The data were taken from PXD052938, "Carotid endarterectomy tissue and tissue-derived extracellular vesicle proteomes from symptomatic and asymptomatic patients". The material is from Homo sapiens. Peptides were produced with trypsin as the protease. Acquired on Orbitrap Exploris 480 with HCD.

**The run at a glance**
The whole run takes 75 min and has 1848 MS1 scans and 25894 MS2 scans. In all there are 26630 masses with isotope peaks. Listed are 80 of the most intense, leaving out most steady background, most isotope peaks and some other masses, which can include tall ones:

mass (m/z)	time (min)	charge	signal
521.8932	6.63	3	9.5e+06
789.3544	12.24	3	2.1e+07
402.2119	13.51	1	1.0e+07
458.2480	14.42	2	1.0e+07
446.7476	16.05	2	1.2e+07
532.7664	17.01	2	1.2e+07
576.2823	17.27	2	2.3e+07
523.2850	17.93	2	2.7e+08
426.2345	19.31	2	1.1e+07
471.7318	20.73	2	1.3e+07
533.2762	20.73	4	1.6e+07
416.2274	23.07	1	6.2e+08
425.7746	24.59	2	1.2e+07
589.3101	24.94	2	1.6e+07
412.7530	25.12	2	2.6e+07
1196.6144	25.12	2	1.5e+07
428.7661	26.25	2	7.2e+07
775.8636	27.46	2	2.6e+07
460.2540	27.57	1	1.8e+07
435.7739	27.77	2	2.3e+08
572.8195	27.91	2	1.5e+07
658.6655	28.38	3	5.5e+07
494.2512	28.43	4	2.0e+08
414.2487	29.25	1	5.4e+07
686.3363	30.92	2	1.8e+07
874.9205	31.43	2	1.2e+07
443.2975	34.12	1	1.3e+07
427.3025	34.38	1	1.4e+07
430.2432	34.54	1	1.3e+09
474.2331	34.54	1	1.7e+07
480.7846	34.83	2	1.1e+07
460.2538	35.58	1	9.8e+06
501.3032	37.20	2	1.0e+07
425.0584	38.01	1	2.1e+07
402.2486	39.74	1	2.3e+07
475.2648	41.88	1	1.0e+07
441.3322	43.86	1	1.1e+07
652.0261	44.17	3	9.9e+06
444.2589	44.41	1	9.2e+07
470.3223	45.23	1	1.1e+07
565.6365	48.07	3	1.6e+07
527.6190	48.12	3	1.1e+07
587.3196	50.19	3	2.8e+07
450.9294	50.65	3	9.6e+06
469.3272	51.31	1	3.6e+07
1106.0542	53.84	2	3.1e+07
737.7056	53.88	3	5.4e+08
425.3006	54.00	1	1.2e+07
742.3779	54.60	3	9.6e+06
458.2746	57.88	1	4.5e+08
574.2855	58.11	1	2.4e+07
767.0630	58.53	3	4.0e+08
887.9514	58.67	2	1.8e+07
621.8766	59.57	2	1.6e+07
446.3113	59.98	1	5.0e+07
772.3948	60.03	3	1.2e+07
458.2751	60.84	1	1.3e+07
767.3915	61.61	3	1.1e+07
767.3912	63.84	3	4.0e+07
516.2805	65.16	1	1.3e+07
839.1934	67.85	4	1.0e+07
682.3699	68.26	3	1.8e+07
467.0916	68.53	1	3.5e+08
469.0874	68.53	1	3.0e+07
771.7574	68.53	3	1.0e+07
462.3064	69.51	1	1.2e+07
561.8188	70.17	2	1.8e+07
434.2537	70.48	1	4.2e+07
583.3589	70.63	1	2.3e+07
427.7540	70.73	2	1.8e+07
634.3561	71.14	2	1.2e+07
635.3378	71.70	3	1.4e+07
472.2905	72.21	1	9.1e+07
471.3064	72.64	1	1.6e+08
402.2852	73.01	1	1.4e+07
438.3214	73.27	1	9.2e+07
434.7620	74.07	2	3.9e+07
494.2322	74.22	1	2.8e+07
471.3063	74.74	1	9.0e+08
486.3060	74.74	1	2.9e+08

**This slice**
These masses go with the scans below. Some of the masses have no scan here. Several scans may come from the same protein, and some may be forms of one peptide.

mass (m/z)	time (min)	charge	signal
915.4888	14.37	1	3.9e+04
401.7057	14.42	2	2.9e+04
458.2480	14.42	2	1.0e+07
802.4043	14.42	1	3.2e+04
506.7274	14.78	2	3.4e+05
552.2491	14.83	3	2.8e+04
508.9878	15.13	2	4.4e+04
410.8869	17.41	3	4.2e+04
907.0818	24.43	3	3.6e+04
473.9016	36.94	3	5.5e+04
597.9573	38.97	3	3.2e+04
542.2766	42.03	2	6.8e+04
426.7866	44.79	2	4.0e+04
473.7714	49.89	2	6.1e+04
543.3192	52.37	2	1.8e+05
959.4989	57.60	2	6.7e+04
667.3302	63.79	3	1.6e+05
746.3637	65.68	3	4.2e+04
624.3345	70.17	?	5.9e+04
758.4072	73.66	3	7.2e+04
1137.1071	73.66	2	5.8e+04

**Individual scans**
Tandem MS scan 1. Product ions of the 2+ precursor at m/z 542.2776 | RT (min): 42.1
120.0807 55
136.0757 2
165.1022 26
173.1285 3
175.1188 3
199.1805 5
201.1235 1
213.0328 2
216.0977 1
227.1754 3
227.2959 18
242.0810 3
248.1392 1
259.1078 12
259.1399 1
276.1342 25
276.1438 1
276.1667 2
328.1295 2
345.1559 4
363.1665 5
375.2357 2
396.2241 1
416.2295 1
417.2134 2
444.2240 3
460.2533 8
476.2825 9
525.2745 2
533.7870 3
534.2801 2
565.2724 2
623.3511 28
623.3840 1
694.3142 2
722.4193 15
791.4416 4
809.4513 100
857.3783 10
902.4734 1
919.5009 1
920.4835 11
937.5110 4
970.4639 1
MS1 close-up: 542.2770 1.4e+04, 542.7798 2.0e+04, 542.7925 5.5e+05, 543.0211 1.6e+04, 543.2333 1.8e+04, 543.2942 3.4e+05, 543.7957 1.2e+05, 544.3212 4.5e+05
Best candidate: LLYEEW[Trp->Kynurenin]AR
Confidence in the match: about even
Assignments:
  857.38 y6
  199.18 a2
  175.12 y1
  227.18 b2
  694.31 y5
  136.08 imm Y
  565.27 y4
  970.46 y7

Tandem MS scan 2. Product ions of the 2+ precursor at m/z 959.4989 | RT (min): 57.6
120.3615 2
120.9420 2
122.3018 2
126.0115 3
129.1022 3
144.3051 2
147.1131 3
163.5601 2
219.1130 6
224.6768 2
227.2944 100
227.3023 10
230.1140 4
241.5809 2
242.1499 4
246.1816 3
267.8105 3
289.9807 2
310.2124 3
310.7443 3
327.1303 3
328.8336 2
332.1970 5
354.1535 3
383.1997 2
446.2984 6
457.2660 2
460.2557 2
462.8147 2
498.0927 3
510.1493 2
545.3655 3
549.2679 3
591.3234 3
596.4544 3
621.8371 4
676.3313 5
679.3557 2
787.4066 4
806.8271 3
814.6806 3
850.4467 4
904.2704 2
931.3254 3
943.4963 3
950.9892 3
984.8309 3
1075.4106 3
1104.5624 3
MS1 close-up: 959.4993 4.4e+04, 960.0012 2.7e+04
Best candidate: FAIQTDPNSNDGLVTVVK
Confidence in the match: almost certain
Assignments:
  219.11 b2
  446.30 y4
  332.20 b3
  676.33 b6
  850.45 y16++
  621.84 y12++
  545.37 y5
  147.11 y1
  129.10 y1-H2O
  950.99 precursor-NH3++
  246.18 y2
  460.26 b4
  679.36 y13++

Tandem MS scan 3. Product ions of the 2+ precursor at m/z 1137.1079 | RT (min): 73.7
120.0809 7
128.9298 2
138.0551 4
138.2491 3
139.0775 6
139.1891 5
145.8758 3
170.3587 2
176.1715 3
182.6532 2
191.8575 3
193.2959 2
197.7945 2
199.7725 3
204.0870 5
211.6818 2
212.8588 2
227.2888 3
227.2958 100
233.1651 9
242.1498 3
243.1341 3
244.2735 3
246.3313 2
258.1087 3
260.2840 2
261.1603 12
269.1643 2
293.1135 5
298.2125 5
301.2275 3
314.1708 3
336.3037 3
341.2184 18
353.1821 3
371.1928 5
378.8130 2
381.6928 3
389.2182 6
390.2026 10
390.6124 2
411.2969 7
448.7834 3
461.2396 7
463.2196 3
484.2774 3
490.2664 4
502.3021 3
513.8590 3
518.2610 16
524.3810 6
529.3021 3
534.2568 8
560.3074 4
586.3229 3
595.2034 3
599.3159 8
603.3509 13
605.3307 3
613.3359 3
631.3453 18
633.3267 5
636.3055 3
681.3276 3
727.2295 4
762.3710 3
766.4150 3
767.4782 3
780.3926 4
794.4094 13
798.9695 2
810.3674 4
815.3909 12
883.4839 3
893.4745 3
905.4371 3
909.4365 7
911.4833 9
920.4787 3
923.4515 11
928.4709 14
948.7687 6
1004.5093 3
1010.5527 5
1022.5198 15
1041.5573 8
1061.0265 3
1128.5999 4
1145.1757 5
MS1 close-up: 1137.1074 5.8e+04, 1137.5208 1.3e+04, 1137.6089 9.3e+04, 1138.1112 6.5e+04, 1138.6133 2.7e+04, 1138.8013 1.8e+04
Best candidate: FLEAGIYEVPIIITDSGNPPK
Confidence in the match: almost certain
Assignments:
  341.22 y3
  631.35 b6
  518.26 b5
  1022.52 b9
  928.47 y9
  794.41 b7
  603.35 a6
  815.39 y8
  261.16 b2
  923.45 b8
  390.20 b3
  233.17 a2
  1041.56 y10
  599.32 y6
  120.08 imm F
  461.24 b4
  371.19 internal LEAG
  490.27 a5
  1128.60 precursor-NH3++
  1004.51 b9-H2O
  766.42 a7
  905.44 b8-H2O
  463.22 internal GIYE
  242.15 internal AGI
  314.17 internal LEA
  613.34 b6-H2O
  258.11 internal EAG

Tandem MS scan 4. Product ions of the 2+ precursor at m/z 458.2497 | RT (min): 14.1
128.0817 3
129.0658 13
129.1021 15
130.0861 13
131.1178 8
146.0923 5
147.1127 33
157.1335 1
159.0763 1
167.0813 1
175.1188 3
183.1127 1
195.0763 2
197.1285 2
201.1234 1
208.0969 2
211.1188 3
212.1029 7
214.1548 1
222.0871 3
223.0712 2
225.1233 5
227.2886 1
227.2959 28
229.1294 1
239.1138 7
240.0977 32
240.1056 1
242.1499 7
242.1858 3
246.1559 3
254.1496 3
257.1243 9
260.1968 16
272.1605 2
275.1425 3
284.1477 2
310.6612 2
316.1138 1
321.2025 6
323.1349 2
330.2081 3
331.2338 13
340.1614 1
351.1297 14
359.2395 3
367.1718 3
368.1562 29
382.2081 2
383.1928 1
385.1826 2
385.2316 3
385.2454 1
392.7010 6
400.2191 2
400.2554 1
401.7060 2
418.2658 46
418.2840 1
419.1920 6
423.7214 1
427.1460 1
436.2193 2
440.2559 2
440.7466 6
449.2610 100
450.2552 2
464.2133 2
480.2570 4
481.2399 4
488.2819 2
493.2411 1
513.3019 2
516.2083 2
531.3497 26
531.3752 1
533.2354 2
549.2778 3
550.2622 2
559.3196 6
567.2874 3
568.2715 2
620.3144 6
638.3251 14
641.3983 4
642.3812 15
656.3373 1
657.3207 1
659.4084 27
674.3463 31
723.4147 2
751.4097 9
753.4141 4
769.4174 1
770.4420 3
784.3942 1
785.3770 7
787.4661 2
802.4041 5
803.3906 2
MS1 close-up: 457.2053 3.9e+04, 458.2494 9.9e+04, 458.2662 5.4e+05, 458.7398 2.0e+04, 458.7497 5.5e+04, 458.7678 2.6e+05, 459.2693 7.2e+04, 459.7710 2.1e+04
Best candidate: LQDAEIAR
Confidence in the match: highly likely
Assignments:
  674.35 y6
  242.15 b2
  785.38 y7-NH3
  559.32 y5
  392.70 y7-H2O++
  802.40 y7
  225.12 b2-NH3
  175.12 y1
  246.16 y2
  359.24 y3
  488.28 y4
  401.71 y7++
  214.15 a2
  656.34 y6-H2O
  229.13 y2-NH3
  784.39 y7-H2O
  657.32 y6-NH3
Likely also present: QQQLSALK, charge 2, m/z 458.27; its peaks: y1 147.11, b2 257.12, y2 260.20, y3 331.23, b3 385.18, y4 418.27, y5 531.35, y6 659.41, b7 769.42, y7 787.47

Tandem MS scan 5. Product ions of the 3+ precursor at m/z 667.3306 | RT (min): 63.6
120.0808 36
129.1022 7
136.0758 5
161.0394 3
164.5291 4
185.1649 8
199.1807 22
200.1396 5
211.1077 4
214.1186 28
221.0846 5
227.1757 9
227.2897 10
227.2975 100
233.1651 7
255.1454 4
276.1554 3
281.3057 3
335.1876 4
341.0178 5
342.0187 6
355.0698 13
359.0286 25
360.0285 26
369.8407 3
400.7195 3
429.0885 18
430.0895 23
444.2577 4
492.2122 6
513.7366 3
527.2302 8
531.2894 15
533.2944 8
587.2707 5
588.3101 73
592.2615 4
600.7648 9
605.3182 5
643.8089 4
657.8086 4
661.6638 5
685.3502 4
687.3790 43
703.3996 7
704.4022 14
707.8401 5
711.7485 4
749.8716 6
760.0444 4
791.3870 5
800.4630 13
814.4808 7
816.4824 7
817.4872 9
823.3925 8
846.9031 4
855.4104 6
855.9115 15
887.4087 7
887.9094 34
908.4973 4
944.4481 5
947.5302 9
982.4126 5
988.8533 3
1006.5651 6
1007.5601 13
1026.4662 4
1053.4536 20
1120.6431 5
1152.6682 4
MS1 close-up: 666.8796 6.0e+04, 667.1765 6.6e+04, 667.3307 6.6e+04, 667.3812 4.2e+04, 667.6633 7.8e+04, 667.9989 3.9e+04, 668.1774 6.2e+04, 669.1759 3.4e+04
Best candidate: LLEM[Oxidation]EEQAAFLVGSATPR, carrying a sodium ion in place of a proton (+21.982 Da) at an undetermined site
Confidence in the match: about even
Assignments:
  588.31 y6
  687.38 y7
  120.08 imm F
  214.12 y4-NH3++
  199.18 a2
  1053.45 b9
  531.29 y5
  800.46 y8
  227.18 b2
  947.53 y9
  887.41 y16++
  855.41 y16-CH4SO++
  982.41 b8
  335.19 y7-H2O++
  444.26 y4
  255.15 y2-NH3

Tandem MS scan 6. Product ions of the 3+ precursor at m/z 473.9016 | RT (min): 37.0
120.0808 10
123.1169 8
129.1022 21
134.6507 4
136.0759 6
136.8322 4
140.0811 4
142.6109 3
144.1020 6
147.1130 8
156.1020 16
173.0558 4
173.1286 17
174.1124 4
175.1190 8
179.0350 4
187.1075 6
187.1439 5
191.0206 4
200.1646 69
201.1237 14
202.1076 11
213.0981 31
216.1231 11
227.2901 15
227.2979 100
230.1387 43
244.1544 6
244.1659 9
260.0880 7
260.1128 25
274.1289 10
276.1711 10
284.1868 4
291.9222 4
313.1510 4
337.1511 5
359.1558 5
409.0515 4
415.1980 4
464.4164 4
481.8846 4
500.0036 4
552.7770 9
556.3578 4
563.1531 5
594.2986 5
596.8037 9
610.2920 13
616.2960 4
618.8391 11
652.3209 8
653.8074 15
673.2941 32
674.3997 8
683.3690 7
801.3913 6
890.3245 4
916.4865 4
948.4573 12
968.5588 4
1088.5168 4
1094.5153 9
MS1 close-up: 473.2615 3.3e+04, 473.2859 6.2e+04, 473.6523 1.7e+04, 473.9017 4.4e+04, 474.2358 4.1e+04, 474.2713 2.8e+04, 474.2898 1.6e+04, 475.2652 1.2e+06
Best candidate: LSDGVFKPDTFHG
Confidence in the match: almost certain
Assignments:
  673.29 y6
  213.10 y2
  173.13 a2
  653.81 y12++
  201.12 b2
  610.29 y11++
  948.46 y8
  120.08 imm F
  552.78 y10++
  260.09 internal SDG
  801.39 y7
  337.15 y6++
  359.16 internal SDGV

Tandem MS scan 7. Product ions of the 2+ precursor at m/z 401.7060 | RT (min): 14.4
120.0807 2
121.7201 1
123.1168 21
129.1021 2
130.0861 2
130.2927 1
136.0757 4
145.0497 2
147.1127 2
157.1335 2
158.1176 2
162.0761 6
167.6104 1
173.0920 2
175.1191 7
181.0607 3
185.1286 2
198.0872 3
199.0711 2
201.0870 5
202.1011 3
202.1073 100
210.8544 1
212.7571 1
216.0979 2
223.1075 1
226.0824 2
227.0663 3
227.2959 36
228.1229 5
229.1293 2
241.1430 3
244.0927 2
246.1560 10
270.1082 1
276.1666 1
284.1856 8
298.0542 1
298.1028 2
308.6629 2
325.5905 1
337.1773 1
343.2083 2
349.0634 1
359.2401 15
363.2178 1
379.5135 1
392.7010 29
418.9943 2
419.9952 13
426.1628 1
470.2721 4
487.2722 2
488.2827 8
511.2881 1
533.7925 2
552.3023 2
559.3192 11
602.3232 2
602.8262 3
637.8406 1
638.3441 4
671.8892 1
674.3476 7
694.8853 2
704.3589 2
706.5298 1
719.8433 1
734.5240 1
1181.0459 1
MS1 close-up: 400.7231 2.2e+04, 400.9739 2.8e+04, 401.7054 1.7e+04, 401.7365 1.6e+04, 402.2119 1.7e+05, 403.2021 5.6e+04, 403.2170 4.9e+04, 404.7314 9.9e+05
Compared with scan 4, this peptide measures about 113.09 Da lighter. The two peak together, so the shorter may have broken off the longer in the ion source. The peaks in common include scan 4's y1, y2, y3, y4, y5 and y6.
Best candidate: QDAEIAR
Confidence in the match: almost certain
Assignments:
  392.70 precursor-H2O++
  359.24 y3
  559.32 y5
  246.16 y2
  488.28 y4
  674.35 y6
  175.12 y1
  470.27 y4-H2O
  227.07 b2-NH3
  226.08 b2-H2O
  244.09 b2
  298.10 b3-NH3
  229.13 y2-NH3
  216.10 a2
  426.16 b4-H2O

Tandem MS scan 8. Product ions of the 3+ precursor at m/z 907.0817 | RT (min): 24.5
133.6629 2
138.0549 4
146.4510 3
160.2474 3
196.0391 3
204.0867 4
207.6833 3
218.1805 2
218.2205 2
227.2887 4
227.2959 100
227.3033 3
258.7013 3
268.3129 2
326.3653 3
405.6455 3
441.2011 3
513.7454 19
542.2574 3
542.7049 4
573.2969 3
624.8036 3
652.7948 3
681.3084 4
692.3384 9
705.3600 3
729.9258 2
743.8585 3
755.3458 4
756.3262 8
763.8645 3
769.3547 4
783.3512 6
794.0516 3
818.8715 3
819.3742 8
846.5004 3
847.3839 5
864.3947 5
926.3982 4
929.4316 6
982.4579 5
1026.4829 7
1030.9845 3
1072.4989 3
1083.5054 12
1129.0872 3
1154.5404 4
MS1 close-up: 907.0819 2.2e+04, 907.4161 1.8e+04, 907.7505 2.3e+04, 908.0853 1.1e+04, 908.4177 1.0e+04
Best candidate: no confident match

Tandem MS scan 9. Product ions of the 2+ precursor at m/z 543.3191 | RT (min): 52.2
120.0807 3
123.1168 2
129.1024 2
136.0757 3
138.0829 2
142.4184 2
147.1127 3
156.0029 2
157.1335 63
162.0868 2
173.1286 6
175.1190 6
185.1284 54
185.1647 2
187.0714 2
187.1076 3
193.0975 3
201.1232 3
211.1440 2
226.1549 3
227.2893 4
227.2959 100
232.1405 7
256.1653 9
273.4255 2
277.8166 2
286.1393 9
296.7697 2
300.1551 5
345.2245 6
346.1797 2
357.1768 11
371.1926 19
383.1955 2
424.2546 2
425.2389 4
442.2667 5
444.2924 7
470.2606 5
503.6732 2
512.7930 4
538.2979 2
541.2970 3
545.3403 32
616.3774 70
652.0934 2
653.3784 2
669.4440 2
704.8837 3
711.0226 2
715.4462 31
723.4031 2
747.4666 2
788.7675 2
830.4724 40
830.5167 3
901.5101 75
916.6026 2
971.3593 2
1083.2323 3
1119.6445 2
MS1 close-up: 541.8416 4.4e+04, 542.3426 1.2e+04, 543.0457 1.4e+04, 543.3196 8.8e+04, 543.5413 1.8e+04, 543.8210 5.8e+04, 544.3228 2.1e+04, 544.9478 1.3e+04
Best candidate: ALADVATVLGR
Confidence in the match: almost certain
Assignments:
  901.51 y9
  616.38 y6
  157.13 a2
  185.13 b2
  830.47 y8
  545.34 y5
  715.45 y7
  371.19 b4
  357.18 internal ADVA
  286.14 internal ADV
  256.17 b3
  232.14 y2
  444.29 y4
  345.22 y3
  173.13 internal TV-CO
  175.12 y1
  470.26 b5
  300.16 internal LAD
  442.27 a5
  201.12 internal TV
  541.30 b6
  187.07 internal AD
  723.40 b8-H2O

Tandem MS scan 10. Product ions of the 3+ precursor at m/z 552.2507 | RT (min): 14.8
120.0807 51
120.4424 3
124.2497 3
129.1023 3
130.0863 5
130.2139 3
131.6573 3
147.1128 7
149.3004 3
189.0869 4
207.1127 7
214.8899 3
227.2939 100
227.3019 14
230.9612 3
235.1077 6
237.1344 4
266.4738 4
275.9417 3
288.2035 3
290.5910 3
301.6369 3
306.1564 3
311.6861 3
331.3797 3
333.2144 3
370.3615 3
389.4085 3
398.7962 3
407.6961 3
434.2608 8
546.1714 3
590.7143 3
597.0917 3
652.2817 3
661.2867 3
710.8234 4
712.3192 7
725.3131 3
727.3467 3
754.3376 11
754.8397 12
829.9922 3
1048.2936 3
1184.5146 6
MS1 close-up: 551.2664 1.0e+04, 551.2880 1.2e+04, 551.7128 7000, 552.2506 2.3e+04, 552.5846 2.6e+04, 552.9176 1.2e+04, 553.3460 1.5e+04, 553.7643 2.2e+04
Best candidate: FSVHQQSEM[Dioxidation]DTSVK
Confidence in the match: highly likely
Assignments:
  120.08 imm F
  754.84 y13++ 13C
  754.34 y13++
  434.26 y4
  207.11 a2
  147.11 y1
  712.32 y6
  235.11 b2
  1184.51 y10
  130.09 y1-NH3
  710.82 y12++
  333.21 y3
  727.35 b6
  652.28 y11-H2O++
  407.70 b7++
  129.10 y1-H2O
  661.29 y11++

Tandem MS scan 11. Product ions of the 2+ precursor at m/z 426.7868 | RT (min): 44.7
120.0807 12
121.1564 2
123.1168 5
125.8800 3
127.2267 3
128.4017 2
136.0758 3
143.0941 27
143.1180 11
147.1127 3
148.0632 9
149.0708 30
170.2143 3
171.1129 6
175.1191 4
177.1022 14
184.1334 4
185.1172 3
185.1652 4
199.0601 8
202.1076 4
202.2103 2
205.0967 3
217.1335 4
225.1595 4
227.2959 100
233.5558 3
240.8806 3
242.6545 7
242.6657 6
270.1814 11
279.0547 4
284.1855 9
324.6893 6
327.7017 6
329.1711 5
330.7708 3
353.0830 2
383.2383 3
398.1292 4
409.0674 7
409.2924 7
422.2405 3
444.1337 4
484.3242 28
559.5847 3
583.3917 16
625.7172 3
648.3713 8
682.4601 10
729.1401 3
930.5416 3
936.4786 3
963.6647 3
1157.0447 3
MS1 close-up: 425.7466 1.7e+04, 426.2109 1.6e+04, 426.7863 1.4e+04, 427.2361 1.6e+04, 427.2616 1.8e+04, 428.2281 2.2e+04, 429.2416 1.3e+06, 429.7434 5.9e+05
Best candidate: not identified

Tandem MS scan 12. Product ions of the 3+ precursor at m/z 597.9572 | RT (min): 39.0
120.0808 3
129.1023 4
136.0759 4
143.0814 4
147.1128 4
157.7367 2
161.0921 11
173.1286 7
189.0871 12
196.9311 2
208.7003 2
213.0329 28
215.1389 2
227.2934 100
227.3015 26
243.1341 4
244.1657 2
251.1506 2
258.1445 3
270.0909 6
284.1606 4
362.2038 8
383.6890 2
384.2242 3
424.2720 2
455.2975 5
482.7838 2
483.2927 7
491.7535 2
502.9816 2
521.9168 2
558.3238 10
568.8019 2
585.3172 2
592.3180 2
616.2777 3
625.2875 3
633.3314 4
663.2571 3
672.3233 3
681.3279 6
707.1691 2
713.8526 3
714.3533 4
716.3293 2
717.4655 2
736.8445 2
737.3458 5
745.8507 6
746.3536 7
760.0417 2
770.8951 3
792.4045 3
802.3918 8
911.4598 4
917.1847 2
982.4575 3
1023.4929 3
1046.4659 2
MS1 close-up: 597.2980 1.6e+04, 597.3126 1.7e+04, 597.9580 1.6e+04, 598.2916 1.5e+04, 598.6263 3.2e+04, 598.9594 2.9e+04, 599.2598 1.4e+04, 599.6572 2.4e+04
Best candidate: TSLELW[Trp->Kynurenin]M[Oxidation]HTDPVSQK
Confidence in the match: highly likely
Assignments:
  189.09 b2
  161.09 a2
  558.32 y5
  362.20 y3
  802.39 y13++
  746.35 y12++ 13C
  681.33 y11++
  745.85 y12++
  714.35 y12-CH4SO++ 13C
  129.10 y1-H2O
  284.16 b3-H2O
  147.11 y1
  911.46 y8
  616.28 y10-NH3++
  713.85 y12-CH4SO++
  258.14 y2-NH3
  672.32 y11-H2O++
  736.84 y12-H2O++

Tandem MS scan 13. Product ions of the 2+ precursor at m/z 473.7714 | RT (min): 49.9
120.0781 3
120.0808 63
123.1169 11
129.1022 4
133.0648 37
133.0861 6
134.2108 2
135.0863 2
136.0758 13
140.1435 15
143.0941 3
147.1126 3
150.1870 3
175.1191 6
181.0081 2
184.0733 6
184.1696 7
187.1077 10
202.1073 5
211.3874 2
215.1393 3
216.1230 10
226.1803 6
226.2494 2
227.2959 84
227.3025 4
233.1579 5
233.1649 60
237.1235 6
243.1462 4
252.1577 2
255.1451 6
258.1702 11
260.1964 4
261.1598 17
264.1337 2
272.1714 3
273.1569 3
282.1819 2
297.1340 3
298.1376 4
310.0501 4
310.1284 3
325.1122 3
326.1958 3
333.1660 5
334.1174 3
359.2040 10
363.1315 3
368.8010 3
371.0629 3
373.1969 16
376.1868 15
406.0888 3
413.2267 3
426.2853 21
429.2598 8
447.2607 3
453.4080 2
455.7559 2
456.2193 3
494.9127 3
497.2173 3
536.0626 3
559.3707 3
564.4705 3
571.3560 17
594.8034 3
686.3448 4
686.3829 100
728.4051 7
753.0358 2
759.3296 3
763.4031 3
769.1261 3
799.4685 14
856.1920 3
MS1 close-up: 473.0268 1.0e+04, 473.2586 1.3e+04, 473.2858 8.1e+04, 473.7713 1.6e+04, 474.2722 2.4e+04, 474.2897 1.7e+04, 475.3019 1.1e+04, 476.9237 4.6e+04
Best candidate: FLN[Deamidated]VLSPR
Confidence in the match: almost certain
Assignments:
  686.38 y6
  120.08 imm F
  233.16 a2
  261.16 b2
  571.36 y5
  376.19 b3
  799.47 y7
  359.20 y3
  175.12 y1
  255.15 y2-NH3
  243.15 b2-H2O
  272.17 y2

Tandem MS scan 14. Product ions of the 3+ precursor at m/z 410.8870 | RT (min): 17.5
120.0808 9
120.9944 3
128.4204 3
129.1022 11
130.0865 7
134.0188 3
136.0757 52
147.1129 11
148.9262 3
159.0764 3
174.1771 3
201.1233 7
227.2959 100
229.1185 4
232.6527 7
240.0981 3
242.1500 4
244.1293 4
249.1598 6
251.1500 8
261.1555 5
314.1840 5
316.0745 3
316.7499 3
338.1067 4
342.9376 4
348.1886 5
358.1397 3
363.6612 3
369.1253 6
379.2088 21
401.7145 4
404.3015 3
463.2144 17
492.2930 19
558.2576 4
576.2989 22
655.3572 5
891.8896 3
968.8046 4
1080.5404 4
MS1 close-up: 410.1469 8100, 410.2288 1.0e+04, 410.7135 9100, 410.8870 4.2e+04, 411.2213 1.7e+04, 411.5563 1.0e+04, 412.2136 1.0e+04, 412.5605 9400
Best candidate: IHQLYLDSNK
Confidence in the match: almost certain
Assignments:
  136.08 imm Y
  576.30 y5
  379.21 b3
  492.29 b4
  463.21 y4
  129.10 y1-H2O
  147.11 y1
  251.15 b2
  201.12 internal LD-CO
  130.09 y1-NH3
  348.19 y3
  261.16 y2
  655.36 b5
  244.13 y2-NH3
  229.12 internal LD
  242.15 internal QL

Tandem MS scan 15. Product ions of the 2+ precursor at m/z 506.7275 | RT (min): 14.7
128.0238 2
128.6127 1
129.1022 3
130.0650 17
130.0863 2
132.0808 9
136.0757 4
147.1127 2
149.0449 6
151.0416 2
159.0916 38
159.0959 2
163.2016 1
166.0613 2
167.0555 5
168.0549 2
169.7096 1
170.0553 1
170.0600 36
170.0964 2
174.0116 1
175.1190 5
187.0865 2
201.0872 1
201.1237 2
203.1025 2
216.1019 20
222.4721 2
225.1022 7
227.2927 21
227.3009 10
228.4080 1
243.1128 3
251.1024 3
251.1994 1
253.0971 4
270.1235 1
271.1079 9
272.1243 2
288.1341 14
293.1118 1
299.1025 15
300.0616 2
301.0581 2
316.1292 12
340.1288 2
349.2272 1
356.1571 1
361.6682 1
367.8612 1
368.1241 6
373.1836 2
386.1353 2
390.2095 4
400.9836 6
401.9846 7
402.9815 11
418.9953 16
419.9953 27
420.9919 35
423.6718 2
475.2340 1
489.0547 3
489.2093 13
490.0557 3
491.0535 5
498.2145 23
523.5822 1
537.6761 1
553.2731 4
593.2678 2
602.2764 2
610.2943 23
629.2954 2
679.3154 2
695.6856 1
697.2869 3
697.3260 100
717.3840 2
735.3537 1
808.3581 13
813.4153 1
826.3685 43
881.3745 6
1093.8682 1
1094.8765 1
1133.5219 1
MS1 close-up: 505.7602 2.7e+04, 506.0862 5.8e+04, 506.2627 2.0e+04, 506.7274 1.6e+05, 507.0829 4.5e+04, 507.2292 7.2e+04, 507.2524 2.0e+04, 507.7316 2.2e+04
Best candidate: WESGYNTR
Confidence in the match: almost certain
Assignments:
  697.33 y6
  826.37 y7
  159.09 imm W
  610.29 y5
  498.21 precursor-NH3++
  288.13 a2
  808.36 y7-H2O
  316.13 b2
  175.12 y1
  390.21 y3
  136.08 imm Y
  553.27 y4
  373.18 y3-NH3
  593.27 y5-NH3
  679.32 y6-H2O

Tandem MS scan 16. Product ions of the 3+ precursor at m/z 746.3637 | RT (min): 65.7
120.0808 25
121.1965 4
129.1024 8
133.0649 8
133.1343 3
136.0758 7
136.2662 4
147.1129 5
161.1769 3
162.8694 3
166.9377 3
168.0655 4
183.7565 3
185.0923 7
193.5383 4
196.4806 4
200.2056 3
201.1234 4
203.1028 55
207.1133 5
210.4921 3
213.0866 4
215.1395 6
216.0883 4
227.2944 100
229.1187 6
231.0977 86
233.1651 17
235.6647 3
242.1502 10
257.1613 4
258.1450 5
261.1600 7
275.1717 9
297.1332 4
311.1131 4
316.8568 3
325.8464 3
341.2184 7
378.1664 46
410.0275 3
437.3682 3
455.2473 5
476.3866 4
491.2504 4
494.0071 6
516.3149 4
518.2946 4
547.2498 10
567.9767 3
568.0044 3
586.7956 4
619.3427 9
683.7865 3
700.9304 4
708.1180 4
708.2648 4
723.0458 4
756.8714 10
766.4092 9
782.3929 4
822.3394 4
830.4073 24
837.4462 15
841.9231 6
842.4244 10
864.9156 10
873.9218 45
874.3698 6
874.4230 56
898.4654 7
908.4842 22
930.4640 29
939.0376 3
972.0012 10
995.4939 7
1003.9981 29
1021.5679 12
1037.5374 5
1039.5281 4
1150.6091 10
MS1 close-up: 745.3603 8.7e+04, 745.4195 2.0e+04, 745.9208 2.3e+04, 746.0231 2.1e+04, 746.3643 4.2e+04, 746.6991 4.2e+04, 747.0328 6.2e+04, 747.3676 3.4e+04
Best candidate: TEFLSFM[Oxidation]NTELAAFTKN[Deamidated]QK
Confidence in the match: almost certain
Assignments:
  231.10 b2
  874.42 y15++ 13C
  203.10 a2
  378.17 b3
  873.92 y15++
  1004.00 y17++
  930.46 y16++
  120.08 imm F
  830.41 y14++
  908.48 y8
  233.17 internal FL-CO
  837.45 y7
  1021.57 y9
  756.87 y13++
  1150.61 y10
  864.92 y15-H2O++
  842.42 y15-CH4SO++ 13C
  972.00 y17-CH4SO++
  766.41 y6
  275.17 y2
  619.34 y5
  129.10 y1-H2O
  995.49 y17-NH3++
  261.16 internal FL
  898.47 y16-CH4SO++
  841.92 y15-CH4SO++
  258.15 y2-NH3
  147.11 y1
  518.29 y4
  491.25 b4
  257.16 y2-H2O
  201.12 internal LS
  213.09 b2-H2O

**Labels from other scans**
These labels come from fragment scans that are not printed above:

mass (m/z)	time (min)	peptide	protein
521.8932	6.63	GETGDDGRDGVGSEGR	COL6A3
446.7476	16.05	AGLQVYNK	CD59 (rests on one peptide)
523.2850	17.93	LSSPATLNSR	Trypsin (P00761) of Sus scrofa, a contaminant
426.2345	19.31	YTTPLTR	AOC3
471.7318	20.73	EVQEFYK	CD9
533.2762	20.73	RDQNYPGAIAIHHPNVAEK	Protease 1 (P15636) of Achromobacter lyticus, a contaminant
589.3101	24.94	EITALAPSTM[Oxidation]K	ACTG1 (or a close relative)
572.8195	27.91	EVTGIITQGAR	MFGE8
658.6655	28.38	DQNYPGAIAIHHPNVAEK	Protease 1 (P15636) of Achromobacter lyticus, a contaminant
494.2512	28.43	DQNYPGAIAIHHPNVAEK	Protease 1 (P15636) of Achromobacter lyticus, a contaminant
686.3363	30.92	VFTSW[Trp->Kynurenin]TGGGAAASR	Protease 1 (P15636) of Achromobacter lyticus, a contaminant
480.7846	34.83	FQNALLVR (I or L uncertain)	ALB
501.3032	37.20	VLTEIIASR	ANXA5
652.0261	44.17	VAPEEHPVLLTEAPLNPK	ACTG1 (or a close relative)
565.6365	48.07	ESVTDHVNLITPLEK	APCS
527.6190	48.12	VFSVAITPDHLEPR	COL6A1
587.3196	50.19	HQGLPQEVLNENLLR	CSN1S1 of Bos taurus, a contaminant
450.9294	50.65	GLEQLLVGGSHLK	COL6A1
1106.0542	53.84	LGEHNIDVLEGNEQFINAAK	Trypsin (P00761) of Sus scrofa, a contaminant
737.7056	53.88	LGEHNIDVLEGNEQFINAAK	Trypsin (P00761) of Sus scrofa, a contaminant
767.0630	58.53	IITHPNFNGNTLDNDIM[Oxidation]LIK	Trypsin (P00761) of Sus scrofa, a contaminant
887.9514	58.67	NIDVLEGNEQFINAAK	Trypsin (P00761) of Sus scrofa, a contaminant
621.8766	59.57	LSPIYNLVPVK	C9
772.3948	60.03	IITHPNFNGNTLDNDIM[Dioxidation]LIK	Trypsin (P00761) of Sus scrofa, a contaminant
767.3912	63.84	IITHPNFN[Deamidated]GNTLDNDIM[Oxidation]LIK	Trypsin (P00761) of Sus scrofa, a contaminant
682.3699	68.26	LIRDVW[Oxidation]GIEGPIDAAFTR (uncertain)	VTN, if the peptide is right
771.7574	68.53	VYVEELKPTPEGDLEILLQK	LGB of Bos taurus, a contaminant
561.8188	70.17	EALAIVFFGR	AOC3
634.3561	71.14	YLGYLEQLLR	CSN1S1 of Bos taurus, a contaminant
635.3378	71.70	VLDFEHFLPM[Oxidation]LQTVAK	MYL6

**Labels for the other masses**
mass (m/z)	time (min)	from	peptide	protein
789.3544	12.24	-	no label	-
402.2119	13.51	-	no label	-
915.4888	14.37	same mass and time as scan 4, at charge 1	LQDAEIAR	S100A6
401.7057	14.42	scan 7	QDAEIAR	S100A6
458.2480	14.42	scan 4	LQDAEIAR	S100A6
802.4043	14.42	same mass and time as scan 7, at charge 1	QDAEIAR	S100A6
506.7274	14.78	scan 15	WESGYNTR	LYZ
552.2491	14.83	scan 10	FSVHQQSEM[Dioxidation]DTSVK	ITGAV
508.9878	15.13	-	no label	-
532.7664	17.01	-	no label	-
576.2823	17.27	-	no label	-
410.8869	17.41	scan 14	IHQLYLDSNK	PRELP
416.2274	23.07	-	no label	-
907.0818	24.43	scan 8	no label	-
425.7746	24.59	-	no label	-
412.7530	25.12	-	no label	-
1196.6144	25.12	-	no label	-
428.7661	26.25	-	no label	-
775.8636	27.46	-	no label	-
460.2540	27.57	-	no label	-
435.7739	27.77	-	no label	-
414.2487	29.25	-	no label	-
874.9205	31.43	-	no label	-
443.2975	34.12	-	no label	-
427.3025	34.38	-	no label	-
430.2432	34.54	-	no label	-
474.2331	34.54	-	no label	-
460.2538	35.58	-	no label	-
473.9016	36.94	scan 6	LSDGVFKPDTFHG	PRELP
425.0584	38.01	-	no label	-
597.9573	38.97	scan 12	TSLELW[Trp->Kynurenin]M[Oxidation]HTDPVSQK	NCSTN
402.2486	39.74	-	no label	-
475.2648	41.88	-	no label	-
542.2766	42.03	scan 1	LLYEEW[Trp->Kynurenin]AR (only a guess)	ANO1, if the peptide is right
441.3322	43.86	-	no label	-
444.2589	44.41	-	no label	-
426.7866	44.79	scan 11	no label	-
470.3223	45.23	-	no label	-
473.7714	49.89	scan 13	FLN[Deamidated]VLSPR	IGFBP3
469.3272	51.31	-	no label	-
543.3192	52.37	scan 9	ALADVATVLGR	NCSTN
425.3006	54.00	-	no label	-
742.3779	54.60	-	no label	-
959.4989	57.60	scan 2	FAIQTDPNSNDGLVTVVK	CDH2
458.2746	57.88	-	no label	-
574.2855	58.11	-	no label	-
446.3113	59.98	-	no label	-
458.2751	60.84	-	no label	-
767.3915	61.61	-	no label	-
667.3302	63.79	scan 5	LLEM[Oxidation]EEQAAFLVGSATPR with a sodium ion in place of a proton (+21.982 Da); the site is not settled (only a guess)	AOC3, if the peptide is right
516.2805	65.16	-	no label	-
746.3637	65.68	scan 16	TEFLSFM[Oxidation]NTELAAFTKN[Deamidated]QK	S100A11
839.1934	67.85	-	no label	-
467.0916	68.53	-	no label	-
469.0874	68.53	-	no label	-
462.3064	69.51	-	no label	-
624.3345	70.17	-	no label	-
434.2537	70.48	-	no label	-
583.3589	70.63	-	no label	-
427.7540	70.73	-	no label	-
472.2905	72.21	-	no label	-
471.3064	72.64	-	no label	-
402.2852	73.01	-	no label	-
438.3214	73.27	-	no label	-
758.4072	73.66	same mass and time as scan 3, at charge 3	FLEAGIYEVPIIITDSGNPPK	CDH2
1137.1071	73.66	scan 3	FLEAGIYEVPIIITDSGNPPK	CDH2
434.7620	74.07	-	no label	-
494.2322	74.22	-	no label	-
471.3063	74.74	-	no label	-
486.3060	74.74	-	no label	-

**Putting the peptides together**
- Scans 2 and 3: 2 peptides of Cadherin-2 (CDH2, P19022). These scans cover residues 431-448 and 670-690 of its 906 residues.
- Scans 4 and 7: 2 peptides of Protein S100-A6 (S100A6, P06703). These scans cover residues 48-55 of its 90 residues.
- Scans 6 and 14: 2 peptides of Prolargin (PRELP, P51888). These scans cover residues 207-219 and 244-253 of its 382 residues.
- Scans 9 and 12: 2 peptides of Nicastrin (NCSTN, Q92542). These scans cover residues 372-386 and 486-496 of its 709 residues.